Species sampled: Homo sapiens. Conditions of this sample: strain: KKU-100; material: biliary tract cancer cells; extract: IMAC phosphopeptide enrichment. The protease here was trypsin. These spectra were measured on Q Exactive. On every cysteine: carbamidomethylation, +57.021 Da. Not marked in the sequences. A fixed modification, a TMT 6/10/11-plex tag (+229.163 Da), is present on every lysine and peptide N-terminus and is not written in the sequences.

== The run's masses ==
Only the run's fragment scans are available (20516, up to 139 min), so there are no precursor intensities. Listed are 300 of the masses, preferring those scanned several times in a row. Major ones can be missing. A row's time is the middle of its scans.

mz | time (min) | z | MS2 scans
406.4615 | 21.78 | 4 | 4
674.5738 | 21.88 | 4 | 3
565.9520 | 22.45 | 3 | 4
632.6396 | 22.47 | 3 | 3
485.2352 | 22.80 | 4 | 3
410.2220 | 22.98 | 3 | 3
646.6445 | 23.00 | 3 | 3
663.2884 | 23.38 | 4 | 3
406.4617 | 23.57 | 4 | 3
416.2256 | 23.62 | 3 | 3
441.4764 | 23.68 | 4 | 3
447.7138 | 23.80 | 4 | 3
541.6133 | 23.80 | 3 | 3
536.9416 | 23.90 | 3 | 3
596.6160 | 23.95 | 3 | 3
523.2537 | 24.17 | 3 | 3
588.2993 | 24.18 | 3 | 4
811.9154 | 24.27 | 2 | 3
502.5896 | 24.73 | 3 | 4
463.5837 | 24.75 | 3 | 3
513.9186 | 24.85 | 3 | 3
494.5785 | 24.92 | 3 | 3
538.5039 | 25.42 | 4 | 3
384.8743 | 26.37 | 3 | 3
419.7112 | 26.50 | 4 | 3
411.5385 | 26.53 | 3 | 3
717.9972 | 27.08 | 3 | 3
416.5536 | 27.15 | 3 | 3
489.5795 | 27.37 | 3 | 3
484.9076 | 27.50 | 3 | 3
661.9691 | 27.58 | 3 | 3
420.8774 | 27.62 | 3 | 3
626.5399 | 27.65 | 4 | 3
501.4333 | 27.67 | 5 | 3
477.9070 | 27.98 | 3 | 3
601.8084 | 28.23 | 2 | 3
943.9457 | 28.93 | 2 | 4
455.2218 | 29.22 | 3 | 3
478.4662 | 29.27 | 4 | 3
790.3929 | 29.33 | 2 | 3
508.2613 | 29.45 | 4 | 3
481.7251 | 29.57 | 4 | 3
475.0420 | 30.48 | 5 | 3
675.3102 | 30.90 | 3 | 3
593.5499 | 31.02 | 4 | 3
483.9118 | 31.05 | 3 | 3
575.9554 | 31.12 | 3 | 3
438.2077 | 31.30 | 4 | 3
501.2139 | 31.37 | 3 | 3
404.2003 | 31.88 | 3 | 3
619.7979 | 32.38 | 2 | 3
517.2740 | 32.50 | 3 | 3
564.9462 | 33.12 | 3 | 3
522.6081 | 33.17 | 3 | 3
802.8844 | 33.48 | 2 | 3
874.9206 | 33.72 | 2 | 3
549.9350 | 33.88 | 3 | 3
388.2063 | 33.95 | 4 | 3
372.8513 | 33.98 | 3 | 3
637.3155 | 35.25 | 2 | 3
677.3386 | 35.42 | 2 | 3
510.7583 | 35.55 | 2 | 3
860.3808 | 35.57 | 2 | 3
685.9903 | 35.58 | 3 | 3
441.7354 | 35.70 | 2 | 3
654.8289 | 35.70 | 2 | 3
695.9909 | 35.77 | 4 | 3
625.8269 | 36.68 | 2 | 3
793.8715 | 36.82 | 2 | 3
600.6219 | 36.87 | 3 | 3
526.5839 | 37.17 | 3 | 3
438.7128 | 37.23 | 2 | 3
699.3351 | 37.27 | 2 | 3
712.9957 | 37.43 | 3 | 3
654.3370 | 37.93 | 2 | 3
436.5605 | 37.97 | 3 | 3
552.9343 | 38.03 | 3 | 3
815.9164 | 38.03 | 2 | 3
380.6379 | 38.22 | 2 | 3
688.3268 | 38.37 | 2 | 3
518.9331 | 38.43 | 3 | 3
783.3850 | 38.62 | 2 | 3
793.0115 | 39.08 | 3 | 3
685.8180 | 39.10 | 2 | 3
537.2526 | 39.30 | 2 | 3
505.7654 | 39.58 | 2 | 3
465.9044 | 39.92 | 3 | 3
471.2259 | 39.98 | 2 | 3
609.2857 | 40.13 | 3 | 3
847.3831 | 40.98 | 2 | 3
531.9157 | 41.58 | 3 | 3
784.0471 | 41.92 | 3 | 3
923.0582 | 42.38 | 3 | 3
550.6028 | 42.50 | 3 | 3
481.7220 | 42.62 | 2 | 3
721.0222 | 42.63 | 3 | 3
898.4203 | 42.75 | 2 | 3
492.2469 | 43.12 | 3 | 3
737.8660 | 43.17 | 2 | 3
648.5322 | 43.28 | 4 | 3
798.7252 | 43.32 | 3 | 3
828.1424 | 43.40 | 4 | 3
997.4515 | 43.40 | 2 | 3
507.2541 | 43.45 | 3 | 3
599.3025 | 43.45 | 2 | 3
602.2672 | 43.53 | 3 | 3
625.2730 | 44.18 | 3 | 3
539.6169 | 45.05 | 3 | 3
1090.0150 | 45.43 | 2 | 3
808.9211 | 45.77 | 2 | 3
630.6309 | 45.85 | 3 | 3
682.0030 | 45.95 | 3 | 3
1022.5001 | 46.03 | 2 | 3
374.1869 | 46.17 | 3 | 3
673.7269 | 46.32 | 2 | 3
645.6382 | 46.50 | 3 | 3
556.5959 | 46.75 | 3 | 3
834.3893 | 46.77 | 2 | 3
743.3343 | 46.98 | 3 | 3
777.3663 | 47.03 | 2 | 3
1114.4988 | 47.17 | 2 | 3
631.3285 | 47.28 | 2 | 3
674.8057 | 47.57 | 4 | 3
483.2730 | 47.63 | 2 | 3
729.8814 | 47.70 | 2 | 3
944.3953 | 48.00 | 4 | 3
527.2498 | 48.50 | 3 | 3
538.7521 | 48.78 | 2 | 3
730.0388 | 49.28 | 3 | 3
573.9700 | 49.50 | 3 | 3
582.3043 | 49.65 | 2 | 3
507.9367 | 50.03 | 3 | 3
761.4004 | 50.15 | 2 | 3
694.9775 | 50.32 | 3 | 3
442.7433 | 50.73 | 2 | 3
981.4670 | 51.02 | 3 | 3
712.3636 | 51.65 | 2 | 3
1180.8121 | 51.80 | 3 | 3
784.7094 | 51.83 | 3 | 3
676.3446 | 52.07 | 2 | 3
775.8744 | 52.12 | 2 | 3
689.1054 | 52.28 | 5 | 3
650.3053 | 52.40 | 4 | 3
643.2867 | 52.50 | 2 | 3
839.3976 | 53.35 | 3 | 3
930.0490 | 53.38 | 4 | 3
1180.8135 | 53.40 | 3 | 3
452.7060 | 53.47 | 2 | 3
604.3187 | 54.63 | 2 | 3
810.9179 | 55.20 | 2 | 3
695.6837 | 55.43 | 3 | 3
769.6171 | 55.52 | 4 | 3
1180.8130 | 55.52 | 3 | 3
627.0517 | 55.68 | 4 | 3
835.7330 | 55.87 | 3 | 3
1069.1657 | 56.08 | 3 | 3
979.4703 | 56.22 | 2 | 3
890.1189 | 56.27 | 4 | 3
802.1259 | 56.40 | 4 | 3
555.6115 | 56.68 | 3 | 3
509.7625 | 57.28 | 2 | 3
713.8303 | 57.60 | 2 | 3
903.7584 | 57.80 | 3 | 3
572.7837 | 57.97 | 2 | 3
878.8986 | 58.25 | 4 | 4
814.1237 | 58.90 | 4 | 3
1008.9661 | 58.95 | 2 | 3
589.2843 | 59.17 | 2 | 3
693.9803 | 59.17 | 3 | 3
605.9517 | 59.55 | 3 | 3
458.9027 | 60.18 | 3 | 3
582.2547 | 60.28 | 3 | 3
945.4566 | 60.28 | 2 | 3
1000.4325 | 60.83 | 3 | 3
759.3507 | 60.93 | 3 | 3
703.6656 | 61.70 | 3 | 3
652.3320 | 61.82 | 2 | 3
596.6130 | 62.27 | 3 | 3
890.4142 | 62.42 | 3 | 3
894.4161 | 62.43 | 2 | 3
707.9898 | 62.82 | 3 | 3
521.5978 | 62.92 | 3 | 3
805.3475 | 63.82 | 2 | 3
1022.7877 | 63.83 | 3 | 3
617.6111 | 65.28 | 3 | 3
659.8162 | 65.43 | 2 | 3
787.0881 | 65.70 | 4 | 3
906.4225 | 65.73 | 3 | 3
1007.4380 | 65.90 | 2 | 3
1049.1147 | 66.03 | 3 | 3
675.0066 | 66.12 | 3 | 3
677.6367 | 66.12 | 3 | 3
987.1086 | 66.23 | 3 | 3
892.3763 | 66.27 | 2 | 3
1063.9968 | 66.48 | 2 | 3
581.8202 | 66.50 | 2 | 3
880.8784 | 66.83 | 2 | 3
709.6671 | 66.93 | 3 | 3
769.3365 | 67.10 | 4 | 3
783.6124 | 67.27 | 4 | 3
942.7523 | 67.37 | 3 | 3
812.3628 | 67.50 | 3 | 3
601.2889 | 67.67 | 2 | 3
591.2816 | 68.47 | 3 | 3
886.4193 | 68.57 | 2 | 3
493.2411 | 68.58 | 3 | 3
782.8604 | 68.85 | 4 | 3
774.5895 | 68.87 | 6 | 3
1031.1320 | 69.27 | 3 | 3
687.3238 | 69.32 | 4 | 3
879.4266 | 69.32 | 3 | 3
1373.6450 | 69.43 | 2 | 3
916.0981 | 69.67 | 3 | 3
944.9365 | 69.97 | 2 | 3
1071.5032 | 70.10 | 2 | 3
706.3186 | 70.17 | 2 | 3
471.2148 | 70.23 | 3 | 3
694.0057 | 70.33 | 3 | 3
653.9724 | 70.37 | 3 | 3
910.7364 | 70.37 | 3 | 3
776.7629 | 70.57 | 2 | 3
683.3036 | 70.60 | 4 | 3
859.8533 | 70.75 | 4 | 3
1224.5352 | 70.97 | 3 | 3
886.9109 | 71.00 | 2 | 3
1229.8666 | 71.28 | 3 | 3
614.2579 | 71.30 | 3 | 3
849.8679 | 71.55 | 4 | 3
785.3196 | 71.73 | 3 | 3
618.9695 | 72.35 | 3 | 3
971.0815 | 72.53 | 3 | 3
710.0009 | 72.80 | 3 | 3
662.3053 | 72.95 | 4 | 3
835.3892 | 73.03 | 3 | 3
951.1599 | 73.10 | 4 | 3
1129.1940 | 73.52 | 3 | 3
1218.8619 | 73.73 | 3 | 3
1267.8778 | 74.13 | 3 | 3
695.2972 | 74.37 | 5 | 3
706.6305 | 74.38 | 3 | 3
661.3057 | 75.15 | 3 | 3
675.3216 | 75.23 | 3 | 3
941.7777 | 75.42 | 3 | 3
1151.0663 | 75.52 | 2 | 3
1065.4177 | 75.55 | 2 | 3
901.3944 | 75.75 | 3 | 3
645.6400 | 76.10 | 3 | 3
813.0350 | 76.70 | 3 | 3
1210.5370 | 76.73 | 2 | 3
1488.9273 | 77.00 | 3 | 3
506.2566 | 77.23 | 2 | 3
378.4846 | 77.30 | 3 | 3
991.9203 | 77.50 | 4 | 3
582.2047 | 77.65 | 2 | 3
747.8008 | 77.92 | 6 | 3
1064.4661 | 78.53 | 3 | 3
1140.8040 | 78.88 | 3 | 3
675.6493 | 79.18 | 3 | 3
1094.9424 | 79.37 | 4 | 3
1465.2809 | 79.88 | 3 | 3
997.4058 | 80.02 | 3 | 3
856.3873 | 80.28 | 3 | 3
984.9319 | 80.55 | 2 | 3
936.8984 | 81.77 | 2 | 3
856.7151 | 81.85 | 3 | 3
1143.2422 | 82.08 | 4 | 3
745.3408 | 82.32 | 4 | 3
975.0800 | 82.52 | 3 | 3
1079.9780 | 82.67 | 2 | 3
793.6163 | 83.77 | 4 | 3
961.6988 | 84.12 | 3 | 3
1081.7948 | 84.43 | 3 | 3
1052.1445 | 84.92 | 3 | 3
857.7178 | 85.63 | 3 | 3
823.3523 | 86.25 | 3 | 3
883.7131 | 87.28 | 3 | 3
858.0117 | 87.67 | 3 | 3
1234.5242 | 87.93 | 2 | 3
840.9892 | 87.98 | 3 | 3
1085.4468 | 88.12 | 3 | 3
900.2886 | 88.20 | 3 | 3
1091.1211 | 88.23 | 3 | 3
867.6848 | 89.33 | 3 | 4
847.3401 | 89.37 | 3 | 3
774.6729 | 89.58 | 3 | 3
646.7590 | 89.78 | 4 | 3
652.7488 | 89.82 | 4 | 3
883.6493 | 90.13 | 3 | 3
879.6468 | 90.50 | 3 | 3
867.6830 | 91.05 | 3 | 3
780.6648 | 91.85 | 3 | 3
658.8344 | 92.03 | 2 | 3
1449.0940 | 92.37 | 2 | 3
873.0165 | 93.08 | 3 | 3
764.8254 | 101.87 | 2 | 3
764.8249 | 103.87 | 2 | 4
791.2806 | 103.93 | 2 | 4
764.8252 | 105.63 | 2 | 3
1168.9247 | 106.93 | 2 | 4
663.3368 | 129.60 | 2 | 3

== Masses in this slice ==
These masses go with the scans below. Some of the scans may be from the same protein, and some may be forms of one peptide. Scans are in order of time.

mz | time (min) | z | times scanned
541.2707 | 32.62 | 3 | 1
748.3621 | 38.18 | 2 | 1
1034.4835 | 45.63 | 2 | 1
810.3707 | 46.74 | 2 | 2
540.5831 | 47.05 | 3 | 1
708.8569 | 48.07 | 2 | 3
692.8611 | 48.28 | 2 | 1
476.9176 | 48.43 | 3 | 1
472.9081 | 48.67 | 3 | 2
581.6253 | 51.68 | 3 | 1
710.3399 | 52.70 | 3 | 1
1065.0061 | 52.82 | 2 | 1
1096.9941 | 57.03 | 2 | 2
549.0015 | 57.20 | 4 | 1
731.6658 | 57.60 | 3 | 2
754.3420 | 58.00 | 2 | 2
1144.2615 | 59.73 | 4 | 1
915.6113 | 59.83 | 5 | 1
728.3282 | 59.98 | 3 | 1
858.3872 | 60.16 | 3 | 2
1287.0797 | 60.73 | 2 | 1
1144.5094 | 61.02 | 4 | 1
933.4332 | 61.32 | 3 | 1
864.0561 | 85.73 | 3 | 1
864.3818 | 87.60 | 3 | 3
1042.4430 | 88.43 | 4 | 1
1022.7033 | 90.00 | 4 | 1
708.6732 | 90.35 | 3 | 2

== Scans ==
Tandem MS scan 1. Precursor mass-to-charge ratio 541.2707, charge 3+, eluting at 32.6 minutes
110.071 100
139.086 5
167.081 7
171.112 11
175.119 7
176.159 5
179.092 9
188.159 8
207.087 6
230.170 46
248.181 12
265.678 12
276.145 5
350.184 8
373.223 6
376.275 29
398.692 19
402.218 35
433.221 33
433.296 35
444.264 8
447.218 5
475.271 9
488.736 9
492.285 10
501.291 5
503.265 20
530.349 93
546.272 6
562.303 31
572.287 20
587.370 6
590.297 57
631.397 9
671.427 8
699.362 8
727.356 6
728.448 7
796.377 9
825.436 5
Hits:
- GDTSHS[+79.9663]PTPGK (99%)
Source protein: CTTNBP2 N-terminal-like protein (CTTNBP2NL, Q9P2B4)
Annotated peaks: 376.275 y1, 433.296 y2, 530.349 y3, 265.678 y3++, 631.397 y4, 728.448 y5, 402.218 b2, 503.265 b3, 590.297 b4, 727.356 b5, 572.287 b4-H2O, 796.377 b6-H3PO4, 398.692 b6-H3PO4++, 447.218 b7-H3PO4++, 546.272 b9-H3PO4++, 475.271 a3, 562.303 a4, 699.362 a5, 110.071 immonium H, 230.170 whole tag

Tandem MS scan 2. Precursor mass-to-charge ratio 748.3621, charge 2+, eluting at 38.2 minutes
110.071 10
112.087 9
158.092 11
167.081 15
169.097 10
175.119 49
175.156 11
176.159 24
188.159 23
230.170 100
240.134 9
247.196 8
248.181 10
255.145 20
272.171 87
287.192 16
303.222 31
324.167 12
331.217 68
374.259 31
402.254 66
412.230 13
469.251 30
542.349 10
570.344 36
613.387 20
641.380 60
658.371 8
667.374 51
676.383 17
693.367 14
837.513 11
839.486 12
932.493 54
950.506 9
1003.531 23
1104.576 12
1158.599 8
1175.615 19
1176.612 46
Hits:
- TAPAAPTM[+15.9949]AS[+79.9663]PR (98%)
Source protein: Pleckstrin homology domain-containing family G member 2 (PLEKHG2, Q9H7P9)
Annotated peaks: 175.119 y1, 272.171 y2, 331.217 b1, 402.254 b2, 570.344 b4, 641.380 b5, 839.486 b7, 158.092 y1-NH3, 255.145 y2-NH3, 412.230 y4-H3PO4, 303.222 a1, 374.259 a2, 542.349 a4, 613.387 a5, 169.097 internal-AP, 240.134 internal-APA, 112.087 immonium R-NH3, 230.170 whole tag

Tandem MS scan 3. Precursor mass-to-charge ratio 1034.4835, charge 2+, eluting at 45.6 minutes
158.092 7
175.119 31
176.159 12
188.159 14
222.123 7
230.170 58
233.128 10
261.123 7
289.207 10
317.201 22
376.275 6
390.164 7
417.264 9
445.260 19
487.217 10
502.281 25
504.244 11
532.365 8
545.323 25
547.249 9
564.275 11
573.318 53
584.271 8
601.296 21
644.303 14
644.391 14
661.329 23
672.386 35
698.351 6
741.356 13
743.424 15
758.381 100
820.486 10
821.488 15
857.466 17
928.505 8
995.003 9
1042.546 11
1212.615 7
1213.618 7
Hits:
- SQGAVANANST[+79.9663]PPPYER (80%)
- SQGAVANANS[+79.9663]TPPPYER (15%)
Source protein: RNA-binding protein 14 (RBM14, Q96PK6)
Annotated peaks (best match): 175.119 y1, 564.275 y4, 661.329 y5, 758.381 y6, 317.201 b1, 445.260 b2, 502.281 b3, 573.318 b4, 672.386 b5, 743.424 b6, 857.466 b7, 928.505 b8, 1042.546 b9, 158.092 y1-NH3, 547.249 y4-NH3, 644.303 y5-NH3, 741.356 y6-NH3, 1212.615 b11-H3PO4, 289.207 a1, 417.264 a2, 545.323 a4, 644.391 a5, 233.128 internal-PY-CO, 261.123 internal-PY, 390.164 internal-PYE, 487.217 internal-PPYE, 584.271 internal-PPPYE, 230.170 whole tag, 1213.618 b11-H3PO4 iso1

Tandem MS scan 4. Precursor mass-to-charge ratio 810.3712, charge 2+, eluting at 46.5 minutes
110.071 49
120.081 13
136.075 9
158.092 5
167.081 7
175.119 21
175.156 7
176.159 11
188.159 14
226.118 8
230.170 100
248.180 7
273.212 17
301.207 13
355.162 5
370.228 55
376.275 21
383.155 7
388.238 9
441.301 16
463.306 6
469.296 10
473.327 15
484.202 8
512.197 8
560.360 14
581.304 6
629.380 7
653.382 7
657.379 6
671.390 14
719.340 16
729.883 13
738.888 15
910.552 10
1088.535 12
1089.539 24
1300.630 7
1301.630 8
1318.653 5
Hits:
- ASPPAES[+79.9663]M[+15.9949]SVYR (50%)
- ASPPAESM[+15.9949]S[+79.9663]VYR (30%)
- ASPPAESM[+15.9949]SVY[+79.9663]R (10%)
Source protein: Protein TANC2 (TANC2, Q9HCD6)
Annotated peaks (best match): 175.119 y1, 301.207 b1, 388.238 b2, 653.382 b5, 158.092 y1-NH3, 370.228 b2-H2O, 273.212 a1, 136.075 immonium Y, 230.170 whole tag

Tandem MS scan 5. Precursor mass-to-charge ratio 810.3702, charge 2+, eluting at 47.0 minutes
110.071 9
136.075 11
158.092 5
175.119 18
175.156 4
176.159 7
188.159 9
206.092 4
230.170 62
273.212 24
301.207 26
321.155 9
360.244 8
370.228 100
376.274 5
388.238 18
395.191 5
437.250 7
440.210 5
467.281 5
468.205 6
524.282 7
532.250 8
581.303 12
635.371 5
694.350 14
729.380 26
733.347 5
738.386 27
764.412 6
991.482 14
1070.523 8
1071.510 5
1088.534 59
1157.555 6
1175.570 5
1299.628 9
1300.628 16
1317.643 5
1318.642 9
Hits:
- AS[+79.9663]PPAESM[+15.9949]SVYR (99%)
Source protein: Protein TANC2 (TANC2, Q9HCD6)
Annotated peaks: 175.119 y1, 437.250 y3, 524.282 y4, 301.207 b1, 468.205 b2, 733.347 b5, 158.092 y1-NH3, 321.155 y2-NH3, 694.350 y6-CH4SO, 991.482 y9-CH4SO, 1088.534 y10-CH4SO, 370.228 b2-H3PO4, 467.281 b3-H3PO4, 635.371 b5-H3PO4, 764.412 b6-H3PO4, 273.212 a1, 440.210 a2, 395.191 internal-PPAE, 136.075 immonium Y, 230.170 whole tag

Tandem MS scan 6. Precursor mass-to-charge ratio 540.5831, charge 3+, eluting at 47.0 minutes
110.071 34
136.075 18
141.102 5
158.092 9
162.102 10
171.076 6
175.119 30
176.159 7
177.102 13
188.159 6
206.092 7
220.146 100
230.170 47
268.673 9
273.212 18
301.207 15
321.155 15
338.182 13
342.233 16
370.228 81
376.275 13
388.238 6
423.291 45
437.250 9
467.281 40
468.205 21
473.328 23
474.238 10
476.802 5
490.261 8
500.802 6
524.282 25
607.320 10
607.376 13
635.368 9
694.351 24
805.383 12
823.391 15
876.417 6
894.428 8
Same neutral mass as scan 5, in a different charge state and at about the same time. Shared peaks include scan 5's b1, b2, y1, y3 and y4.
Hits:
- AS[+79.9663]PPAESM[+15.9949]SVYR (98%)
Source protein: Protein TANC2 (TANC2, Q9HCD6)
Annotated peaks: 175.119 y1, 338.182 y2, 437.250 y3, 524.282 y4, 301.207 b1, 468.205 b2, 158.092 y1-NH3, 321.155 y2-NH3, 607.320 y5-CH4SO, 694.351 y6-CH4SO, 823.391 y7-CH4SO, 894.428 y8-CH4SO, 370.228 b2-H3PO4, 467.281 b3-H3PO4, 635.368 b5-H3PO4, 273.212 a1, 136.075 immonium Y, 230.170 whole tag

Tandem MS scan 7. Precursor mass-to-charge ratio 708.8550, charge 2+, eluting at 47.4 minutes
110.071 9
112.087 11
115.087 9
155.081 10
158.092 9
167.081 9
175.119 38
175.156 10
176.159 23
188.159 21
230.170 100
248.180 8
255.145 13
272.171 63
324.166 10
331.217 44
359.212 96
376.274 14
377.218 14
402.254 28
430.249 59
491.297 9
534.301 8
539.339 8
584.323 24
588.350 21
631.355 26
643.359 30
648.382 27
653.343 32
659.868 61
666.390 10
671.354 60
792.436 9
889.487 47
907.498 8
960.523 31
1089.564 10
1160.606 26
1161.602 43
Hits:
- EAPGSPPLS[+79.9663]PR (95%)
Source protein: B-cell CLL/lymphoma 9-like protein (BCL9L, Q86UU0)
Annotated peaks: 175.119 y1, 272.171 y2, 359.212 b1, 430.249 b2, 584.323 b4, 671.354 b5, 158.092 y1-NH3, 255.145 y2-NH3, 648.382 y6-H3PO4, 792.436 y8-H3PO4, 889.487 y9-H3PO4, 653.343 b5-H2O, 331.217 a1, 402.254 a2, 643.359 a5, 659.868 prec-H3PO4++, 155.081 internal-PG, 112.087 immonium R-NH3, 230.170 whole tag

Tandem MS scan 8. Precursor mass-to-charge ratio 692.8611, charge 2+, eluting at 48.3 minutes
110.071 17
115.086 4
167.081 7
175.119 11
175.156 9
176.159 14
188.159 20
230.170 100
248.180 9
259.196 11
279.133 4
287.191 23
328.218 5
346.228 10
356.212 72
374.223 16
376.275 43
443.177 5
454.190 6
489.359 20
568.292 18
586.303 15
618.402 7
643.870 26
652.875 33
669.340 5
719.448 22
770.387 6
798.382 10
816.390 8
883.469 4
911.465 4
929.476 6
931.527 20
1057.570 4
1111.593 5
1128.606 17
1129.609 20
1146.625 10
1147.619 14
Hits:
- GS[+79.9663]PDTEIK (99%)
Source protein: a variant or close relative of Histone acetyltransferase KAT6B (KAT6B, Q8WYB5)
Annotated peaks: 376.275 y1, 489.359 y2, 618.402 y3, 719.448 y4, 931.527 y6, 287.191 b1, 454.190 b2, 356.212 b2-H3PO4, 568.292 b4-H3PO4, 669.340 b5-H3PO4, 798.382 b6-H3PO4, 911.465 b7-H3PO4, 259.196 a1, 643.870 prec-H3PO4++, 443.177 internal-PDTE, 230.170 whole tag

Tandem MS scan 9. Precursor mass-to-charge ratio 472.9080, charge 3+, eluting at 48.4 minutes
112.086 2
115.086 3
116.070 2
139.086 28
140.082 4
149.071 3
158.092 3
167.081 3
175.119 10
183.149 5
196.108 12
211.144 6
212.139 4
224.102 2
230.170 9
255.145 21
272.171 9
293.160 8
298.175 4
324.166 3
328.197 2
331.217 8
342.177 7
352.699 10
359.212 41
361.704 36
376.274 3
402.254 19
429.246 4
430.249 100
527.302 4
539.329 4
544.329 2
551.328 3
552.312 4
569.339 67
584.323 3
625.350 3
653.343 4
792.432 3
The same neutral mass as scan 7, in a different charge state. A modification may sit on another residue here, which would move the fragments between the two sites. The peaks in common include that scan's b1, b2, b4, y1 and y2.
Hits:
- EAPGS[+79.9663]PPLSPR (99%)
Source protein: B-cell CLL/lymphoma 9-like protein (BCL9L, Q86UU0)
Annotated peaks: 175.119 y1, 272.171 y2, 569.339 y5, 359.212 b1, 430.249 b2, 527.302 b3, 584.323 b4, 158.092 y1-NH3, 255.145 y2-NH3, 342.177 y3-NH3, 551.328 y5-H2O, 552.312 y5-NH3, 792.432 y8-H3PO4, 653.343 b5-H3PO4, 331.217 a1, 402.254 a2, 183.149 internal-PL-CO, 211.144 internal-PL, 298.175 internal-PLS, 112.086 immonium R-NH3, 230.170 whole tag

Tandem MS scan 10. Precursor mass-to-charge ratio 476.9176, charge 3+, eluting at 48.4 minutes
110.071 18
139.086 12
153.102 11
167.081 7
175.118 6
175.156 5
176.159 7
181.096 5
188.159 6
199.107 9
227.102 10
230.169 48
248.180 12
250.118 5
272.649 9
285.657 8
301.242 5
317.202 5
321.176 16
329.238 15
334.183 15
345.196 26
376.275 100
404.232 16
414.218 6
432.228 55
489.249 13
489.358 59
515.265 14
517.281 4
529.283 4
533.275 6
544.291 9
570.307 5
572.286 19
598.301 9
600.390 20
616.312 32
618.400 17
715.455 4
Hits:
- DSTT[+79.9663]PEIK (98%)
Source protein: Probable RNA-binding protein 19 (RBM19, Q9Y4C8)
Annotated peaks: 376.275 y1, 489.358 y2, 618.400 y3, 715.455 y4, 345.196 b1, 432.228 b2, 533.275 b3, 600.390 y3-H2O, 414.218 b2-H2O, 515.265 b3-H2O, 616.312 b4-H3PO4, 317.202 a1, 404.232 a2, 199.107 internal-PE-CO, 227.102 internal-PE, 230.169 whole tag

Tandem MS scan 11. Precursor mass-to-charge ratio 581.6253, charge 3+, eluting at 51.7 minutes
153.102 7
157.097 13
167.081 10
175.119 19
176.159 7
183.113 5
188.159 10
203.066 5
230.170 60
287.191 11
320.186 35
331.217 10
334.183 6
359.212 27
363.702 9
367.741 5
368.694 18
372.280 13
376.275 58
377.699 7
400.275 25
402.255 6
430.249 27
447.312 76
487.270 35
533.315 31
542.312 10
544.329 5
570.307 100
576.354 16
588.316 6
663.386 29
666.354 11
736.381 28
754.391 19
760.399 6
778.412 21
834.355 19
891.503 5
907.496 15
Hits:
- EAGT[+79.9663]PSLDSEAK (80%)
- EAGTPS[+79.9663]LDSEAK (20%)
Source protein: B-cell CLL/lymphoma 9-like protein (BCL9L, Q86UU0)
Annotated peaks (best match): 376.275 y1, 447.312 y2, 576.354 y3, 663.386 y4, 778.412 y5, 891.503 y6, 359.212 b1, 430.249 b2, 487.270 b3, 760.399 y5-H2O, 570.307 b4-H3PO4, 754.391 b6-H3PO4, 834.355 b6-H2O, 331.217 a1, 402.255 a2, 203.066 internal-DS, 230.170 whole tag

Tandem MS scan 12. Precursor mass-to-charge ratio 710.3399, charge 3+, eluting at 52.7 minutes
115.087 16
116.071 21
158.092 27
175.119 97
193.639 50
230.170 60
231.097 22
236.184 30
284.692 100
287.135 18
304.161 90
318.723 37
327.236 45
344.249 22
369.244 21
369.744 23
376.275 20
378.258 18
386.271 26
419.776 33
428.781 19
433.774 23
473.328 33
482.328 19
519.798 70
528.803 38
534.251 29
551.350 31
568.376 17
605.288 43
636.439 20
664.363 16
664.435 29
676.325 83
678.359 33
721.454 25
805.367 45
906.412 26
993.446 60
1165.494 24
Hits:
- RLS[+79.9663]LGQGDSTEAATEER (99%)
Source protein: Protein FAM83H (FAM83H, Q6ZRV2)
Annotated peaks: 175.119 y1, 304.161 y2, 534.251 y4, 605.288 y5, 676.325 y6, 805.367 y7, 906.412 y8, 993.446 y9, 1165.494 y11, 386.271 b1, 193.639 b1++, 158.092 y1-NH3, 287.135 y2-NH3, 482.328 b2-NH3, 568.376 b3-H3PO4, 284.692 b3-H3PO4++, 369.744 b5-H3PO4++, 433.774 b6-H3PO4++, 519.798 b8-H3PO4++, 678.359 b11-H3PO4++, 231.097 internal-TE, 230.170 whole tag

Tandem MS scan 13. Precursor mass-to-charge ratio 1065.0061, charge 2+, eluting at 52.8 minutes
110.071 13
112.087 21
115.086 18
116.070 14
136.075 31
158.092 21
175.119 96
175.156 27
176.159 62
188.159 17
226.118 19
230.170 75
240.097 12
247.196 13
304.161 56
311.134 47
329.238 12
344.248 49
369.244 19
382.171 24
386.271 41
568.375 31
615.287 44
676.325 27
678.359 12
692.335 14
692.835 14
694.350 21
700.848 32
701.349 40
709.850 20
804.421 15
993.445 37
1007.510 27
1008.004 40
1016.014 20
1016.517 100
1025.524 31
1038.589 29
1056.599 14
The same neutral mass as scan 12, in a different charge state and at about the same time. Shared peaks include that scan's b1, y1, y2, y6 and y9.
Hits:
- RLS[+79.9663]LGQGDSTEAATEER (85%)
Source protein: Protein FAM83H (FAM83H, Q6ZRV2)
Annotated peaks: 175.119 y1, 304.161 y2, 676.325 y6, 993.445 y9, 386.271 b1, 158.092 y1-NH3, 568.375 b3-H3PO4, 1038.589 b8-H3PO4, 678.359 b11-H3PO4++, 1016.014 prec-H3PO4++, 112.087 immonium R-NH3, 230.170 whole tag

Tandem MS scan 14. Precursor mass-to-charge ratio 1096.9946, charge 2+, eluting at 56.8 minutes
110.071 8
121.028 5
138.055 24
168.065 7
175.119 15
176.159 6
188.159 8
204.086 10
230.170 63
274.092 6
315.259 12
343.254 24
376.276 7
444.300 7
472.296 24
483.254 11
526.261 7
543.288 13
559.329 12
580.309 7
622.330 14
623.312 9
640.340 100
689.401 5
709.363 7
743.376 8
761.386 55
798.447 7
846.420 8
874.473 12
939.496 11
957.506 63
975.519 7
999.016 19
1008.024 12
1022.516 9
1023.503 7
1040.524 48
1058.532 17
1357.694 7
Hits:
- LESSDLT[+79.9663]PPHS[+79.9663]PPPSSR (99%)
Source protein: Pleckstrin homology domain-containing family G member 2 (PLEKHG2, Q9H7P9)
Annotated peaks: 175.119 y1, 543.288 y5, 640.340 y6, 343.254 b1, 472.296 b2, 559.329 b3, 761.386 b5, 874.473 b6, 526.261 y5-NH3, 622.330 y6-H2O, 623.312 y6-NH3, 709.363 y7-H3PO4, 846.420 y8-H3PO4, 1040.524 y10-H3PO4, 743.376 b5-H2O, 957.506 b7-H3PO4, 315.259 a1, 444.300 a2, 110.071 immonium H, 230.170 whole tag

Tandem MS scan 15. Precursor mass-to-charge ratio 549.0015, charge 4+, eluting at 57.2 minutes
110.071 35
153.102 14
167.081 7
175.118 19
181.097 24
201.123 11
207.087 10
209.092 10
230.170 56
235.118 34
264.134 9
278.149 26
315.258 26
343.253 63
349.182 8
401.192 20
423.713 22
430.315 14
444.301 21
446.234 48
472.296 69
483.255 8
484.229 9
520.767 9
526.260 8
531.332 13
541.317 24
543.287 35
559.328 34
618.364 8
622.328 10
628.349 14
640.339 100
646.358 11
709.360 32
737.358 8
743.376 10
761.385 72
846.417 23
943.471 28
The same neutral mass as scan 14, at another charge and at about the same time. Recurring here: that scan's b1, b2, b3, b5, y1, y5 and y6.
Hits:
- LESSDLT[+79.9663]PPHS[+79.9663]PPPSSR (99%)
Source protein: Pleckstrin homology domain-containing family G member 2 (PLEKHG2, Q9H7P9)
Annotated peaks: 175.118 y1, 349.182 y3, 446.234 y4, 543.287 y5, 640.339 y6, 343.253 b1, 472.296 b2, 559.328 b3, 646.358 b4, 761.385 b5, 526.260 y5-NH3, 622.328 y6-H2O, 709.360 y7-H3PO4, 846.417 y8-H3PO4, 423.713 y8-H3PO4++, 943.471 y9-H3PO4, 520.767 y10-H3PO4++, 541.317 b3-H2O, 628.349 b4-H2O, 743.376 b5-H2O, 315.258 a1, 444.301 a2, 531.332 a3, 618.364 a4, 235.118 internal-PH, 110.071 immonium H, 230.170 whole tag

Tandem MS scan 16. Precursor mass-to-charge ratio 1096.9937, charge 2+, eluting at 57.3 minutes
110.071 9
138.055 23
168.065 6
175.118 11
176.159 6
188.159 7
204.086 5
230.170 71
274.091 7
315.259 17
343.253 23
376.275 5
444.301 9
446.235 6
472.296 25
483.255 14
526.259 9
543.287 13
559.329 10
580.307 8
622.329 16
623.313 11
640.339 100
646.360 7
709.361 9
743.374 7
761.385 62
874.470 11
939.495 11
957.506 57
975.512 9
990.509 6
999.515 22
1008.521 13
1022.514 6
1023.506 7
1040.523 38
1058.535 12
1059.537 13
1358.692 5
Same precursor as scan 14. Shared peaks include scan 14's b1, b2, b3, b5, b6, y1, y5 and y6.
Hits:
- LESSDLT[+79.9663]PPHS[+79.9663]PPPSSR (99%)
Source protein: Pleckstrin homology domain-containing family G member 2 (PLEKHG2, Q9H7P9)
Annotated peaks: 175.118 y1, 446.235 y4, 543.287 y5, 640.339 y6, 343.253 b1, 472.296 b2, 559.329 b3, 646.360 b4, 761.385 b5, 874.470 b6, 526.259 y5-NH3, 622.329 y6-H2O, 623.313 y6-NH3, 709.361 y7-H3PO4, 1040.523 y10-H3PO4, 743.374 b5-H2O, 957.506 b7-H3PO4, 315.259 a1, 444.301 a2, 110.071 immonium H, 230.170 whole tag

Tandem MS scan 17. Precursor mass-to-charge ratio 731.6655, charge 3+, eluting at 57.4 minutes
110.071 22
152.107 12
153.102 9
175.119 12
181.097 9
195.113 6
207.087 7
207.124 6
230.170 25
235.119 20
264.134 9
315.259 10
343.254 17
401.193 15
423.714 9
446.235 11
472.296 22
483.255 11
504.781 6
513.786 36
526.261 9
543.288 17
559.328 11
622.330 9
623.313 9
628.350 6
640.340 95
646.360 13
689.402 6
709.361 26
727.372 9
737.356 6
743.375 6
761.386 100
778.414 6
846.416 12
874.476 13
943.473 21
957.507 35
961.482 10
The same neutral mass as scan 14, at another charge. Shared peaks include that scan's b1, b2, b3, b5, b6, y1, y5 and y6.
Hits:
- LESSDLT[+79.9663]PPHS[+79.9663]PPPSSR (99%)
Source protein: Pleckstrin homology domain-containing family G member 2 (PLEKHG2, Q9H7P9)
Annotated peaks: 175.119 y1, 446.235 y4, 543.288 y5, 640.340 y6, 343.254 b1, 472.296 b2, 559.328 b3, 646.360 b4, 761.386 b5, 874.476 b6, 526.261 y5-NH3, 622.330 y6-H2O, 623.313 y6-NH3, 709.361 y7-H3PO4, 846.416 y8-H3PO4, 423.714 y8-H3PO4++, 943.473 y9-H3PO4, 628.350 b4-H2O, 743.375 b5-H2O, 957.507 b7-H3PO4, 315.259 a1, 195.113 internal-PP, 207.124 internal-PH-CO, 235.119 internal-PH, 110.071 immonium H, 230.170 whole tag

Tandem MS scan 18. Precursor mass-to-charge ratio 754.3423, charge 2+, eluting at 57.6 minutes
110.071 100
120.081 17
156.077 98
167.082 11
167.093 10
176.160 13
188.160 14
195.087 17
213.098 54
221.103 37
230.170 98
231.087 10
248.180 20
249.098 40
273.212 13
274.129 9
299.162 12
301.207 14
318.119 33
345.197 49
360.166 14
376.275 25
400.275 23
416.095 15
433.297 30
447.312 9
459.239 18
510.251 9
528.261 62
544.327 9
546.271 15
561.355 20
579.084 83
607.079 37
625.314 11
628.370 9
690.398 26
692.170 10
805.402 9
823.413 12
Hits: unassigned

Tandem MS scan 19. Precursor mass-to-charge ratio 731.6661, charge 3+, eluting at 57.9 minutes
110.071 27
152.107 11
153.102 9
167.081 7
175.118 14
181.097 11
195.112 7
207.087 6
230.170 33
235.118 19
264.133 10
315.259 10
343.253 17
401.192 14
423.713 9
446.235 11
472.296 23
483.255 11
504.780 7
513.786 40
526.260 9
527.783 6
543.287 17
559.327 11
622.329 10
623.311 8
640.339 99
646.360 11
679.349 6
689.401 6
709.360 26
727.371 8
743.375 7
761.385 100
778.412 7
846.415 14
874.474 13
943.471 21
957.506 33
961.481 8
Same neutral mass as scan 15, in a different charge state. Shared peaks include scan 15's b2, b3, b4, b5, y1, y4, y5 and y6.
Hits:
- LESSDLT[+79.9663]PPHS[+79.9663]PPPSSR (99%)
Source protein: Pleckstrin homology domain-containing family G member 2 (PLEKHG2, Q9H7P9)
Annotated peaks: 175.118 y1, 446.235 y4, 543.287 y5, 640.339 y6, 343.253 b1, 472.296 b2, 559.327 b3, 646.360 b4, 761.385 b5, 874.474 b6, 526.260 y5-NH3, 622.329 y6-H2O, 623.311 y6-NH3, 709.360 y7-H3PO4, 846.415 y8-H3PO4, 423.713 y8-H3PO4++, 943.471 y9-H3PO4, 743.375 b5-H2O, 957.506 b7-H3PO4, 315.259 a1, 195.112 internal-PP, 235.118 internal-PH, 110.071 immonium H, 230.170 whole tag

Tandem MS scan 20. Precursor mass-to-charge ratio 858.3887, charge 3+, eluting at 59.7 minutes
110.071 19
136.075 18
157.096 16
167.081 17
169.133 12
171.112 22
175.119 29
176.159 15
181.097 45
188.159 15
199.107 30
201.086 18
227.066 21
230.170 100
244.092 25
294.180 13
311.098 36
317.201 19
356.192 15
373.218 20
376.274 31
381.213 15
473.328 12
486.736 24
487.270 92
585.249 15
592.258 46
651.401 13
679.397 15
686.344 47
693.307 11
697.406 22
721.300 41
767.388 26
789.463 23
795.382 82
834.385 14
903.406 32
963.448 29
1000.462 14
Hits:
- SCDELS[+79.9663]PVSPTQGGYPSEPTR (75%)
- SCDELSPVS[+79.9663]PTQGGYPSEPTR (15%)
Source protein: Protein TANC2 (TANC2, Q9HCD6)
Annotated peaks (best match): 175.119 y1, 373.218 y3, 686.344 y6, 963.448 y9, 317.201 b1, 592.258 b3, 721.300 b4, 834.385 b5, 356.192 y3-NH3, 903.406 b6-H3PO4, 1000.462 b7-H3PO4, 693.307 a4, 381.213 internal-PVSP, 136.075 immonium Y, 230.170 whole tag

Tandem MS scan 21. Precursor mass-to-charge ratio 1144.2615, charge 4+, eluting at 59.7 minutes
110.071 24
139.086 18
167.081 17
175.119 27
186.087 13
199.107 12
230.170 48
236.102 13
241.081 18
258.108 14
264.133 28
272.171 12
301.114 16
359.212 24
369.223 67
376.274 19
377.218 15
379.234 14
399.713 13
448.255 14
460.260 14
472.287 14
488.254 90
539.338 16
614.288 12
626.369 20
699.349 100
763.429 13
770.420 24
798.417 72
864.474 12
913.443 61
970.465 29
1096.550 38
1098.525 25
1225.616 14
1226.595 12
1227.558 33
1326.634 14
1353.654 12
Hits:
- EEPNVDGQEVAPSS[+79.9663]PPLAAQS[+79.9663]PEGNHGHQEPASTSFHPPR (60%)
- EEPNVDGQEVAPS[+79.9663]S[+79.9663]PPLAAQSPEGNHGHQEPASTSFHPPR (15%)
- EEPNVDGQEVAPS[+79.9663]SPPLAAQS[+79.9663]PEGNHGHQEPASTSFHPPR (15%)
Source protein: Zinc finger protein 446 (ZNF446, Q9NWS9)
Annotated peaks (best match): 175.119 y1, 272.171 y2, 369.223 y3, 1096.550 y10, 1353.654 y12, 359.212 b1, 488.254 b2, 699.349 b4, 798.417 b5, 913.443 b6, 970.465 b7, 1098.525 b8, 1227.558 b9, 1326.634 b10, 460.260 a2, 770.420 a5, 186.087 internal-GQ, 258.108 internal-QE, 301.114 internal-DGQ, 379.234 internal-PPLA, 110.071 immonium H, 230.170 whole tag

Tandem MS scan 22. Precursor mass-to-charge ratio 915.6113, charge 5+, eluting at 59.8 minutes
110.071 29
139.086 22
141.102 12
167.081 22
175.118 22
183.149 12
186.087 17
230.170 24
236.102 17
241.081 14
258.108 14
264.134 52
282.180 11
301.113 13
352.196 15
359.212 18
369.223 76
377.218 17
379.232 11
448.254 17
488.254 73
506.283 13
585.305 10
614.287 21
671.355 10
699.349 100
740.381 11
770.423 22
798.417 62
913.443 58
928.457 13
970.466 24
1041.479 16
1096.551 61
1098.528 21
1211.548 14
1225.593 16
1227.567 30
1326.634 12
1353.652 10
Hits:
- EEPNVDGQEVAPSS[+79.9663]PPLAAQS[+79.9663]PEGNHGHQEPASTSFHPPR (60%)
- EEPNVDGQEVAPS[+79.9663]SPPLAAQS[+79.9663]PEGNHGHQEPASTSFHPPR (15%)
- EEPNVDGQEVAPS[+79.9663]S[+79.9663]PPLAAQSPEGNHGHQEPASTSFHPPR (15%)
Source protein: Zinc finger protein 446 (ZNF446, Q9NWS9)
Annotated peaks (best match): 175.118 y1, 369.223 y3, 506.283 y4, 740.381 y6, 928.457 y8, 1096.551 y10, 1225.593 y11, 1353.652 y12, 1041.479 y19++, 359.212 b1, 488.254 b2, 585.305 b3, 699.349 b4, 798.417 b5, 913.443 b6, 970.466 b7, 1098.528 b8, 1227.567 b9, 1326.634 b10, 352.196 y3-NH3, 671.355 a4, 770.423 a5, 186.087 internal-GQ, 258.108 internal-QE, 282.180 internal-PLA, 301.113 internal-DGQ, 379.232 internal-PPLA, 110.071 immonium H, 230.170 whole tag

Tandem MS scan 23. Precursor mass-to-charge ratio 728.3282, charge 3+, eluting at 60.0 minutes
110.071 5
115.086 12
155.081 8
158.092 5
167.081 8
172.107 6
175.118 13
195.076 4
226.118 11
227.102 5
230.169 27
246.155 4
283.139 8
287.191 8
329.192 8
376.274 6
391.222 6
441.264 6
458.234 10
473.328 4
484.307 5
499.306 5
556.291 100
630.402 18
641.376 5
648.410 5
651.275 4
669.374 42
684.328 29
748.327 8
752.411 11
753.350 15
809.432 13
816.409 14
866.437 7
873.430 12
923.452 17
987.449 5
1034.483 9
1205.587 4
Hits:
- GPGDLM[+15.9949]GPQGLS[+79.9663]PEEM[+15.9949]AR (99%)
Source protein: B-cell CLL/lymphoma 9-like protein (BCL9L, Q86UU0)
Annotated peaks: 175.118 y1, 246.155 y2, 651.275 y5, 748.327 y6, 287.191 b1, 441.264 b3, 556.291 b4, 669.374 b5, 816.409 b6, 873.430 b7, 158.092 y1-NH3, 329.192 y3-CH4SO, 458.234 y4-CH4SO, 684.328 y6-CH4SO, 987.449 y9-H3PO4, 752.411 b6-CH4SO, 809.432 b7-CH4SO, 641.376 a5, 155.081 internal-PG, 226.118 internal-PQ, 227.102 internal-PE, 283.139 internal-GPQ, 230.169 whole tag

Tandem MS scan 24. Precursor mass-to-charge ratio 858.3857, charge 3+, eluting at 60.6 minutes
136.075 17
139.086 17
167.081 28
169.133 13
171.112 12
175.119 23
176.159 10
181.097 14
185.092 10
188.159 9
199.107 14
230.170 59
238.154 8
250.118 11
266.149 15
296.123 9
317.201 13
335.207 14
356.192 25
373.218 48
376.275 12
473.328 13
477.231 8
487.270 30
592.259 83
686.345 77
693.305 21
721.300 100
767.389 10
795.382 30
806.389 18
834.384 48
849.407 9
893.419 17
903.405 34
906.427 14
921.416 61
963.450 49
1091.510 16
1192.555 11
Hits:
- SCDELSPVS[+79.9663]PTQGGYPSEPTR (95%)
Source protein: Protein TANC2 (TANC2, Q9HCD6)
Annotated peaks: 175.119 y1, 373.218 y3, 686.345 y6, 849.407 y7, 906.427 y8, 963.450 y9, 1091.510 y10, 1192.555 y11, 317.201 b1, 477.231 b2, 592.259 b3, 721.300 b4, 834.384 b5, 921.416 b6, 356.192 y3-NH3, 903.405 b6-H2O, 693.305 a4, 806.389 a5, 893.419 a6, 167.081 internal-SP-H2O, 171.112 internal-PT-CO, 181.097 internal-PT-H2O, 185.092 internal-SP, 199.107 internal-PT, 136.075 immonium Y, 230.170 whole tag

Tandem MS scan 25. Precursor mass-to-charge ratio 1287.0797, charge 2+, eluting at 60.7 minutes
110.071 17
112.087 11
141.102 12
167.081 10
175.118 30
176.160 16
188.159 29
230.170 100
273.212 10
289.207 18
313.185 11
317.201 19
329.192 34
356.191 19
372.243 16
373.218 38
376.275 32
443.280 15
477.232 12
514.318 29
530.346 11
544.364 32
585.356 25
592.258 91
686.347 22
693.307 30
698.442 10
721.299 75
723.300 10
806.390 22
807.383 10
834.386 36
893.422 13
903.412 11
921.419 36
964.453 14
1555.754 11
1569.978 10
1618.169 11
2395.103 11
Same neutral mass as scan 24, at another charge and at about the same time. The peaks in common include scan 24's b2, b3, b4, b5, b6, y1, y3 and y6.
Hits:
- SCDELSPVS[+79.9663]PTQGGYPSEPTR (65%)
- SCDELSPVSPT[+79.9663]QGGYPSEPTR (15%)
Source protein: Protein TANC2 (TANC2, Q9HCD6), if the peptide is right
Annotated peaks (best match): 175.118 y1, 373.218 y3, 686.347 y6, 317.201 b1, 477.232 b2, 592.258 b3, 721.299 b4, 834.386 b5, 921.419 b6, 356.191 y3-NH3, 903.412 b6-H2O, 289.207 a1, 693.307 a4, 806.390 a5, 893.422 a6, 112.087 immonium R-NH3, 230.170 whole tag

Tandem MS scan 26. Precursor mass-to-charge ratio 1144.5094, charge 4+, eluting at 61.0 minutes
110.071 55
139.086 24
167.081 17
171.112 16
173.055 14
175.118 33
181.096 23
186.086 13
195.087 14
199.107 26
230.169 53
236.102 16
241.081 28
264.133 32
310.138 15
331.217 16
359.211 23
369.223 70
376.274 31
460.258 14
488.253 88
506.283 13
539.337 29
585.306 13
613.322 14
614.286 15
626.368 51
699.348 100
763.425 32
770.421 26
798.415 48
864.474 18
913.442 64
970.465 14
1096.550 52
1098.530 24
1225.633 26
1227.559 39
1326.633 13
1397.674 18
Hits:
- EEPNVDGQEVAPSS[+79.9663]PPLAAQS[+79.9663]PEGNHGHQEPASTSFHPPR via the M+1 peak (55%)
- EEPNVDGQEVAPS[+79.9663]S[+79.9663]PPLAAQSPEGNHGHQEPASTSFHPPR via the M+1 peak (15%)
- EEPNVDGQEVAPS[+79.9663]SPPLAAQS[+79.9663]PEGNHGHQEPASTSFHPPR via the M+1 peak (10%)
Source protein: Zinc finger protein 446 (ZNF446, Q9NWS9), if the peptide is right
Annotated peaks (best match): 175.118 y1, 369.223 y3, 506.283 y4, 1096.550 y10, 359.211 b1, 488.253 b2, 585.306 b3, 699.348 b4, 798.415 b5, 913.442 b6, 970.465 b7, 1098.530 b8, 1227.559 b9, 1326.633 b10, 1397.674 b11, 331.217 a1, 460.258 a2, 770.421 a5, 171.112 internal-VA, 173.055 internal-DG, 186.086 internal-GQ, 195.087 internal-HG, 110.071 immonium H, 230.169 whole tag

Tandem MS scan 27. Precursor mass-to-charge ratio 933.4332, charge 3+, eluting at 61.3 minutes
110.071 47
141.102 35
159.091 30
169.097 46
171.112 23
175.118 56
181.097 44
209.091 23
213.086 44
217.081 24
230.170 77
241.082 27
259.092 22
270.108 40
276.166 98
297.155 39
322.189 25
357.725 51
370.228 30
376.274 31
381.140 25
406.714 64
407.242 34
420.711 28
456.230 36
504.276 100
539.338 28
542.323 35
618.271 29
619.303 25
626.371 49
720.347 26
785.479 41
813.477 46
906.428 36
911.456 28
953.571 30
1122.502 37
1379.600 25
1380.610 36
Hits:
- RSS[+79.9663]TVAPAQPDGAESEWTDVETR (45%)
- RSST[+79.9663]VAPAQPDGAESEWTDVETR (30%)
- RS[+79.9663]STVAPAQPDGAESEWTDVETR (25%)
Source protein: Kinesin-like protein KIF23 (KIF23, Q02241)
Annotated peaks (best match): 175.118 y1, 276.166 y2, 504.276 y4, 619.303 y5, 720.347 y6, 906.428 y7, 1122.502 y9, 1379.600 y12, 420.711 b5++, 911.456 b6, 456.230 b6++, 542.323 b3-H3PO4, 322.189 b4-H3PO4++, 813.477 b6-H3PO4, 407.242 b6-H3PO4++, 141.102 internal-AP-CO, 169.097 internal-AP, 171.112 internal-VA, 213.086 internal-PD, 217.081 internal-ES, 270.108 internal-PDG, 297.155 internal-PAQ, 159.091 immonium W, 230.170 whole tag, 1380.610 y12 iso1

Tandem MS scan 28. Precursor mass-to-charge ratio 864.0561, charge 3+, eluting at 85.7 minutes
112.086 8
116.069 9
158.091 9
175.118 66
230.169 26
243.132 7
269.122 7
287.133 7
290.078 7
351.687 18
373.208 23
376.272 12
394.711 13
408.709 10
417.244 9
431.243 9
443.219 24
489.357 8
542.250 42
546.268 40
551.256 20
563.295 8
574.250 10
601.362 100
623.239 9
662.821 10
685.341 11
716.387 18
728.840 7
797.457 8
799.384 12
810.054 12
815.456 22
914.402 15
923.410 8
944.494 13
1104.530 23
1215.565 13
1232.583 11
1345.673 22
Hits:
- SNDRNS[+79.9663]M[+15.9949]DIQCEVDALLER (99%)
Source protein: Kinesin-like protein KIF23 (KIF23, Q02241)
Annotated peaks: 175.118 y1, 417.244 y3, 601.362 y5, 716.387 y6, 815.456 y7, 944.494 y8, 1104.530 y9, 1232.583 y10, 1345.673 y11, 431.243 b2, 546.268 b3, 351.687 b4++, 408.709 b5++, 623.239 b8++, 158.091 y1-NH3, 287.133 y2-NH3, 1215.565 y10-NH3, 685.341 b4-NH3, 799.384 b5-NH3, 443.219 b6-H3PO4++, 574.250 b8-H3PO4++, 243.132 internal-LE, 290.078 internal-CE, 112.086 immonium R-NH3, 230.169 whole tag

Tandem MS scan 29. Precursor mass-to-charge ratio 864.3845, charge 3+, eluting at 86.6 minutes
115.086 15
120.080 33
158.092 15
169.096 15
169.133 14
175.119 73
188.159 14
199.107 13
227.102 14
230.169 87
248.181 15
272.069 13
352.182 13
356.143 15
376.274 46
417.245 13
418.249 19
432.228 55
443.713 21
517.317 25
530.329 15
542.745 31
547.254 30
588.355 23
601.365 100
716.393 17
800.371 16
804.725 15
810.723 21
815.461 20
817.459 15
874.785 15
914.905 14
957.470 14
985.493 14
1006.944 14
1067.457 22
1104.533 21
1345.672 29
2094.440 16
Hits:
- S[+79.9663]N[+0.9840]DRNSM[+15.9949]DIQCEVDALLER (35%)
- S[+79.9663]NDRN[+0.9840]SM[+15.9949]DIQCEVDALLER (30%)
- S[+79.9663]NDRNSM[+15.9949]DIQCEVDALLER via the M+1 peak (15%)
- SNDRNS[+79.9663]M[+15.9949]DIQCEVDALLER via the M+1 peak (10%)
Source protein: Kinesin-like protein KIF23 (KIF23, Q02241)
Annotated peaks (best match): 175.119 y1, 417.245 y3, 530.329 y4, 601.365 y5, 716.393 y6, 815.461 y7, 1104.533 y9, 1345.672 y11, 158.092 y1-NH3, 443.713 b6-H3PO4++, 230.169 whole tag

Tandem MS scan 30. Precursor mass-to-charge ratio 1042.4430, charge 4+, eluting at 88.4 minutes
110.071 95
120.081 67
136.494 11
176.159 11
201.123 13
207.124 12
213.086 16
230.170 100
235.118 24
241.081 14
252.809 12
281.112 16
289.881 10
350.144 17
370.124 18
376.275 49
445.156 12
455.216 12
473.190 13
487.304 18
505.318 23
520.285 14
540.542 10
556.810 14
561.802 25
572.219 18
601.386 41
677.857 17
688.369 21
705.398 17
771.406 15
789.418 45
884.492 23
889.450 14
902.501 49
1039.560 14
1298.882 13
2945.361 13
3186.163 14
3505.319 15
Hits:
- SLEETLHTVDLS[+79.9663]S[+79.9663]DDDLPHDEEALEDS[+79.9663]AEEK (40%)
- SLEETLHT[+79.9663]VDLS[+79.9663]SDDDLPHDEEALEDS[+79.9663]AEEK (20%)
- SLEETLHT[+79.9663]VDLSS[+79.9663]DDDLPHDEEALEDS[+79.9663]AEEK (15%)
Source protein: Caveolae-associated protein 2 (CAVIN2, O95810), if the peptide is right
Annotated peaks (best match): 376.275 y1, 505.318 y2, 705.398 y4, 688.369 b4, 789.418 b5, 902.501 b6, 1039.560 b7, 520.285 b7++, 677.857 b10++, 487.304 y2-H2O, 889.450 y6-H3PO4, 771.406 b5-H2O, 884.492 b6-H2O, 561.802 b8-H2O++, 201.123 internal-TV, 207.124 internal-PH-CO, 235.118 internal-PH, 350.144 internal-PHD, 445.156 internal-DEEA, 110.071 immonium H, 230.170 whole tag

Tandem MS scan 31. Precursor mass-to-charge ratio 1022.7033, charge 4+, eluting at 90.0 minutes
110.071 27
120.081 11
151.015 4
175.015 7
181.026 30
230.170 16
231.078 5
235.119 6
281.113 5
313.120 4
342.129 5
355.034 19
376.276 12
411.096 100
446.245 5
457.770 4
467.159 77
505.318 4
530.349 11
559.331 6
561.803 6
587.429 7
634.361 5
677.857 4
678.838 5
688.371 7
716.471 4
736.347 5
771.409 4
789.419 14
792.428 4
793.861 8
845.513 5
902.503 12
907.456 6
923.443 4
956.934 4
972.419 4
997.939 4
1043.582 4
Hits:
- SLEETLHT[+79.9663]VDLSS[+79.9663]DDDLPHDEEALEDSAEEK via the M+1 peak (30%)
- SLEETLHT[+79.9663]VDLS[+79.9663]SDDDLPHDEEALEDSAEEK via the M+1 peak (30%)
- SLEETLHTVDLS[+79.9663]S[+79.9663]DDDLPHDEEALEDSAEEK via the M+1 peak (25%)
Source protein: Caveolae-associated protein 2 (CAVIN2, O95810)
Annotated peaks (best match): 376.276 y1, 505.318 y2, 634.361 y3, 792.428 y5, 907.456 y6, 559.331 b3, 688.371 b4, 789.419 b5, 902.503 b6, 771.409 b5-H2O, 561.803 b8-H3PO4++, 110.071 immonium H, 230.170 whole tag

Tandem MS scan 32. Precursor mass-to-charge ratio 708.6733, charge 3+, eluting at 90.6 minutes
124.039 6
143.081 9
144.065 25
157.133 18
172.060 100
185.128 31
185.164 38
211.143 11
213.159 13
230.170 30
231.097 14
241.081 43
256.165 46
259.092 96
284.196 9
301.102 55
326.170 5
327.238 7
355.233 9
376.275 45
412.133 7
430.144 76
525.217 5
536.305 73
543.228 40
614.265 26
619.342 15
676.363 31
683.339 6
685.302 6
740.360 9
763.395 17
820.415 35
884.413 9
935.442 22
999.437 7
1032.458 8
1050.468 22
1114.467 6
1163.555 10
Hits:
- AM[+15.9949]LDSGIY[+79.9663]PPGS[+79.9663]PGK (45%)
Source protein: SNARE-associated protein Snapin (SNAPIN, O95295), if the peptide is right
Annotated peaks: 376.275 y1, 676.363 b4, 763.395 b5, 820.415 b6, 230.170 whole tag

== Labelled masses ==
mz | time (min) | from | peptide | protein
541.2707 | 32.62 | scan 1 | GDTSHS[+79.9663]PTPGK | CTTNBP2NL
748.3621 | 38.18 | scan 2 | TAPAAPTM[+15.9949]AS[+79.9663]PR | PLEKHG2
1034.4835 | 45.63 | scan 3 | SQGAVANANST[+79.9663]PPPYER (site uncertain) | RBM14
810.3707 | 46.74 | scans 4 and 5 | AS[+79.9663]PPAESM[+15.9949]SVYR | TANC2
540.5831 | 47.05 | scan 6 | AS[+79.9663]PPAESM[+15.9949]SVYR | TANC2
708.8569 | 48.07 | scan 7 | EAPGSPPLS[+79.9663]PR | BCL9L
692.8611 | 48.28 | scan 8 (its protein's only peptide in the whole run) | GS[+79.9663]PDTEIK | a variant or close relative of KAT6B (rests on one peptide)
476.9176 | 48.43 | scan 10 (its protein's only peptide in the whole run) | DSTT[+79.9663]PEIK | RBM19 (rests on one peptide)
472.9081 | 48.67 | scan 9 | EAPGS[+79.9663]PPLSPR | BCL9L
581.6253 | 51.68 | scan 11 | EAGT[+79.9663]PSLDSEAK (site uncertain) | BCL9L
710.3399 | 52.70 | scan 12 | RLS[+79.9663]LGQGDSTEAATEER | FAM83H
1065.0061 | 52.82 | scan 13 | RLS[+79.9663]LGQGDSTEAATEER | FAM83H
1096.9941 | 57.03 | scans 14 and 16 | LESSDLT[+79.9663]PPHS[+79.9663]PPPSSR | PLEKHG2
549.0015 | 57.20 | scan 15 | LESSDLT[+79.9663]PPHS[+79.9663]PPPSSR | PLEKHG2
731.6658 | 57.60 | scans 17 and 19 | LESSDLT[+79.9663]PPHS[+79.9663]PPPSSR | PLEKHG2
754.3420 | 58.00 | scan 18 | unlabelled | -
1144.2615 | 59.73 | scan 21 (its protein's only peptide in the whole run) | EEPNVDGQEVAPSS[+79.9663]PPLAAQS[+79.9663]PEGNHGHQEPASTSFHPPR (site uncertain) | ZNF446 (rests on one peptide)
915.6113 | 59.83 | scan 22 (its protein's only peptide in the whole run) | EEPNVDGQEVAPSS[+79.9663]PPLAAQS[+79.9663]PEGNHGHQEPASTSFHPPR (site uncertain) | ZNF446 (rests on one peptide)
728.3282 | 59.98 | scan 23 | GPGDLM[+15.9949]GPQGLS[+79.9663]PEEM[+15.9949]AR | BCL9L
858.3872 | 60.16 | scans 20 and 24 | SCDELSPVS[+79.9663]PTQGGYPSEPTR | TANC2
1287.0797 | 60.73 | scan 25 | SCDELSPVS[+79.9663]PTQGGYPSEPTR (uncertain) | TANC2, if the peptide is right
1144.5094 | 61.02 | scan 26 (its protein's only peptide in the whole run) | EEPNVDGQEVAPSS[+79.9663]PPLAAQS[+79.9663]PEGNHGHQEPASTSFHPPR via the M+1 peak (uncertain) | ZNF446, if the peptide is right (rests on one peptide)
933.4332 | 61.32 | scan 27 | RSS[+79.9663]TVAPAQPDGAESEWTDVETR (site uncertain) | KIF23
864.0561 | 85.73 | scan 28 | SNDRNS[+79.9663]M[+15.9949]DIQCEVDALLER | KIF23
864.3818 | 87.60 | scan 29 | S[+79.9663]N[+0.9840]DRNSM[+15.9949]DIQCEVDALLER (modification uncertain) | KIF23
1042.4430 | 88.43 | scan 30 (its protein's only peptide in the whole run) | SLEETLHTVDLS[+79.9663]S[+79.9663]DDDLPHDEEALEDS[+79.9663]AEEK (only a guess) | CAVIN2, if the peptide is right (rests on one peptide)
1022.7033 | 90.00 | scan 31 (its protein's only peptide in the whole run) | SLEETLHT[+79.9663]VDLSS[+79.9663]DDDLPHDEEALEDSAEEK via the M+1 peak (site uncertain) | CAVIN2 (rests on one peptide)
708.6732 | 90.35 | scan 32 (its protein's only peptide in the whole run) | AM[+15.9949]LDSGIY[+79.9663]PPGS[+79.9663]PGK (only a guess) | SNAPIN, if the peptide is right (rests on one peptide)

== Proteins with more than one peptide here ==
- Scans 2, 14, 15, 16, 17 and 19: 2 peptides of Pleckstrin homology domain-containing family G member 2 (PLEKHG2, Q9H7P9). These scans cover residues 36-47 and 1251-1267 of its 1386 residues.
- Scans 4, 5, 6, 20 and 24: 2 peptides of Protein TANC2 (TANC2, Q9HCD6). These scans cover residues 1544-1555 and 1819-1839 of its 1990 residues. Scan 25 may belong here too.
- Scans 7, 9, 11 and 23: 3 peptides of B-cell CLL/lymphoma 9-like protein (BCL9L, Q86UU0). These scans cover residues 17-27, 126-137 and 802-819 of its 1499 residues.
- Scans 27, 28 and 29: 2 peptides of Kinesin-like protein KIF23 (KIF23, Q02241). These scans cover residues 155-173 and 910-932 of its 960 residues.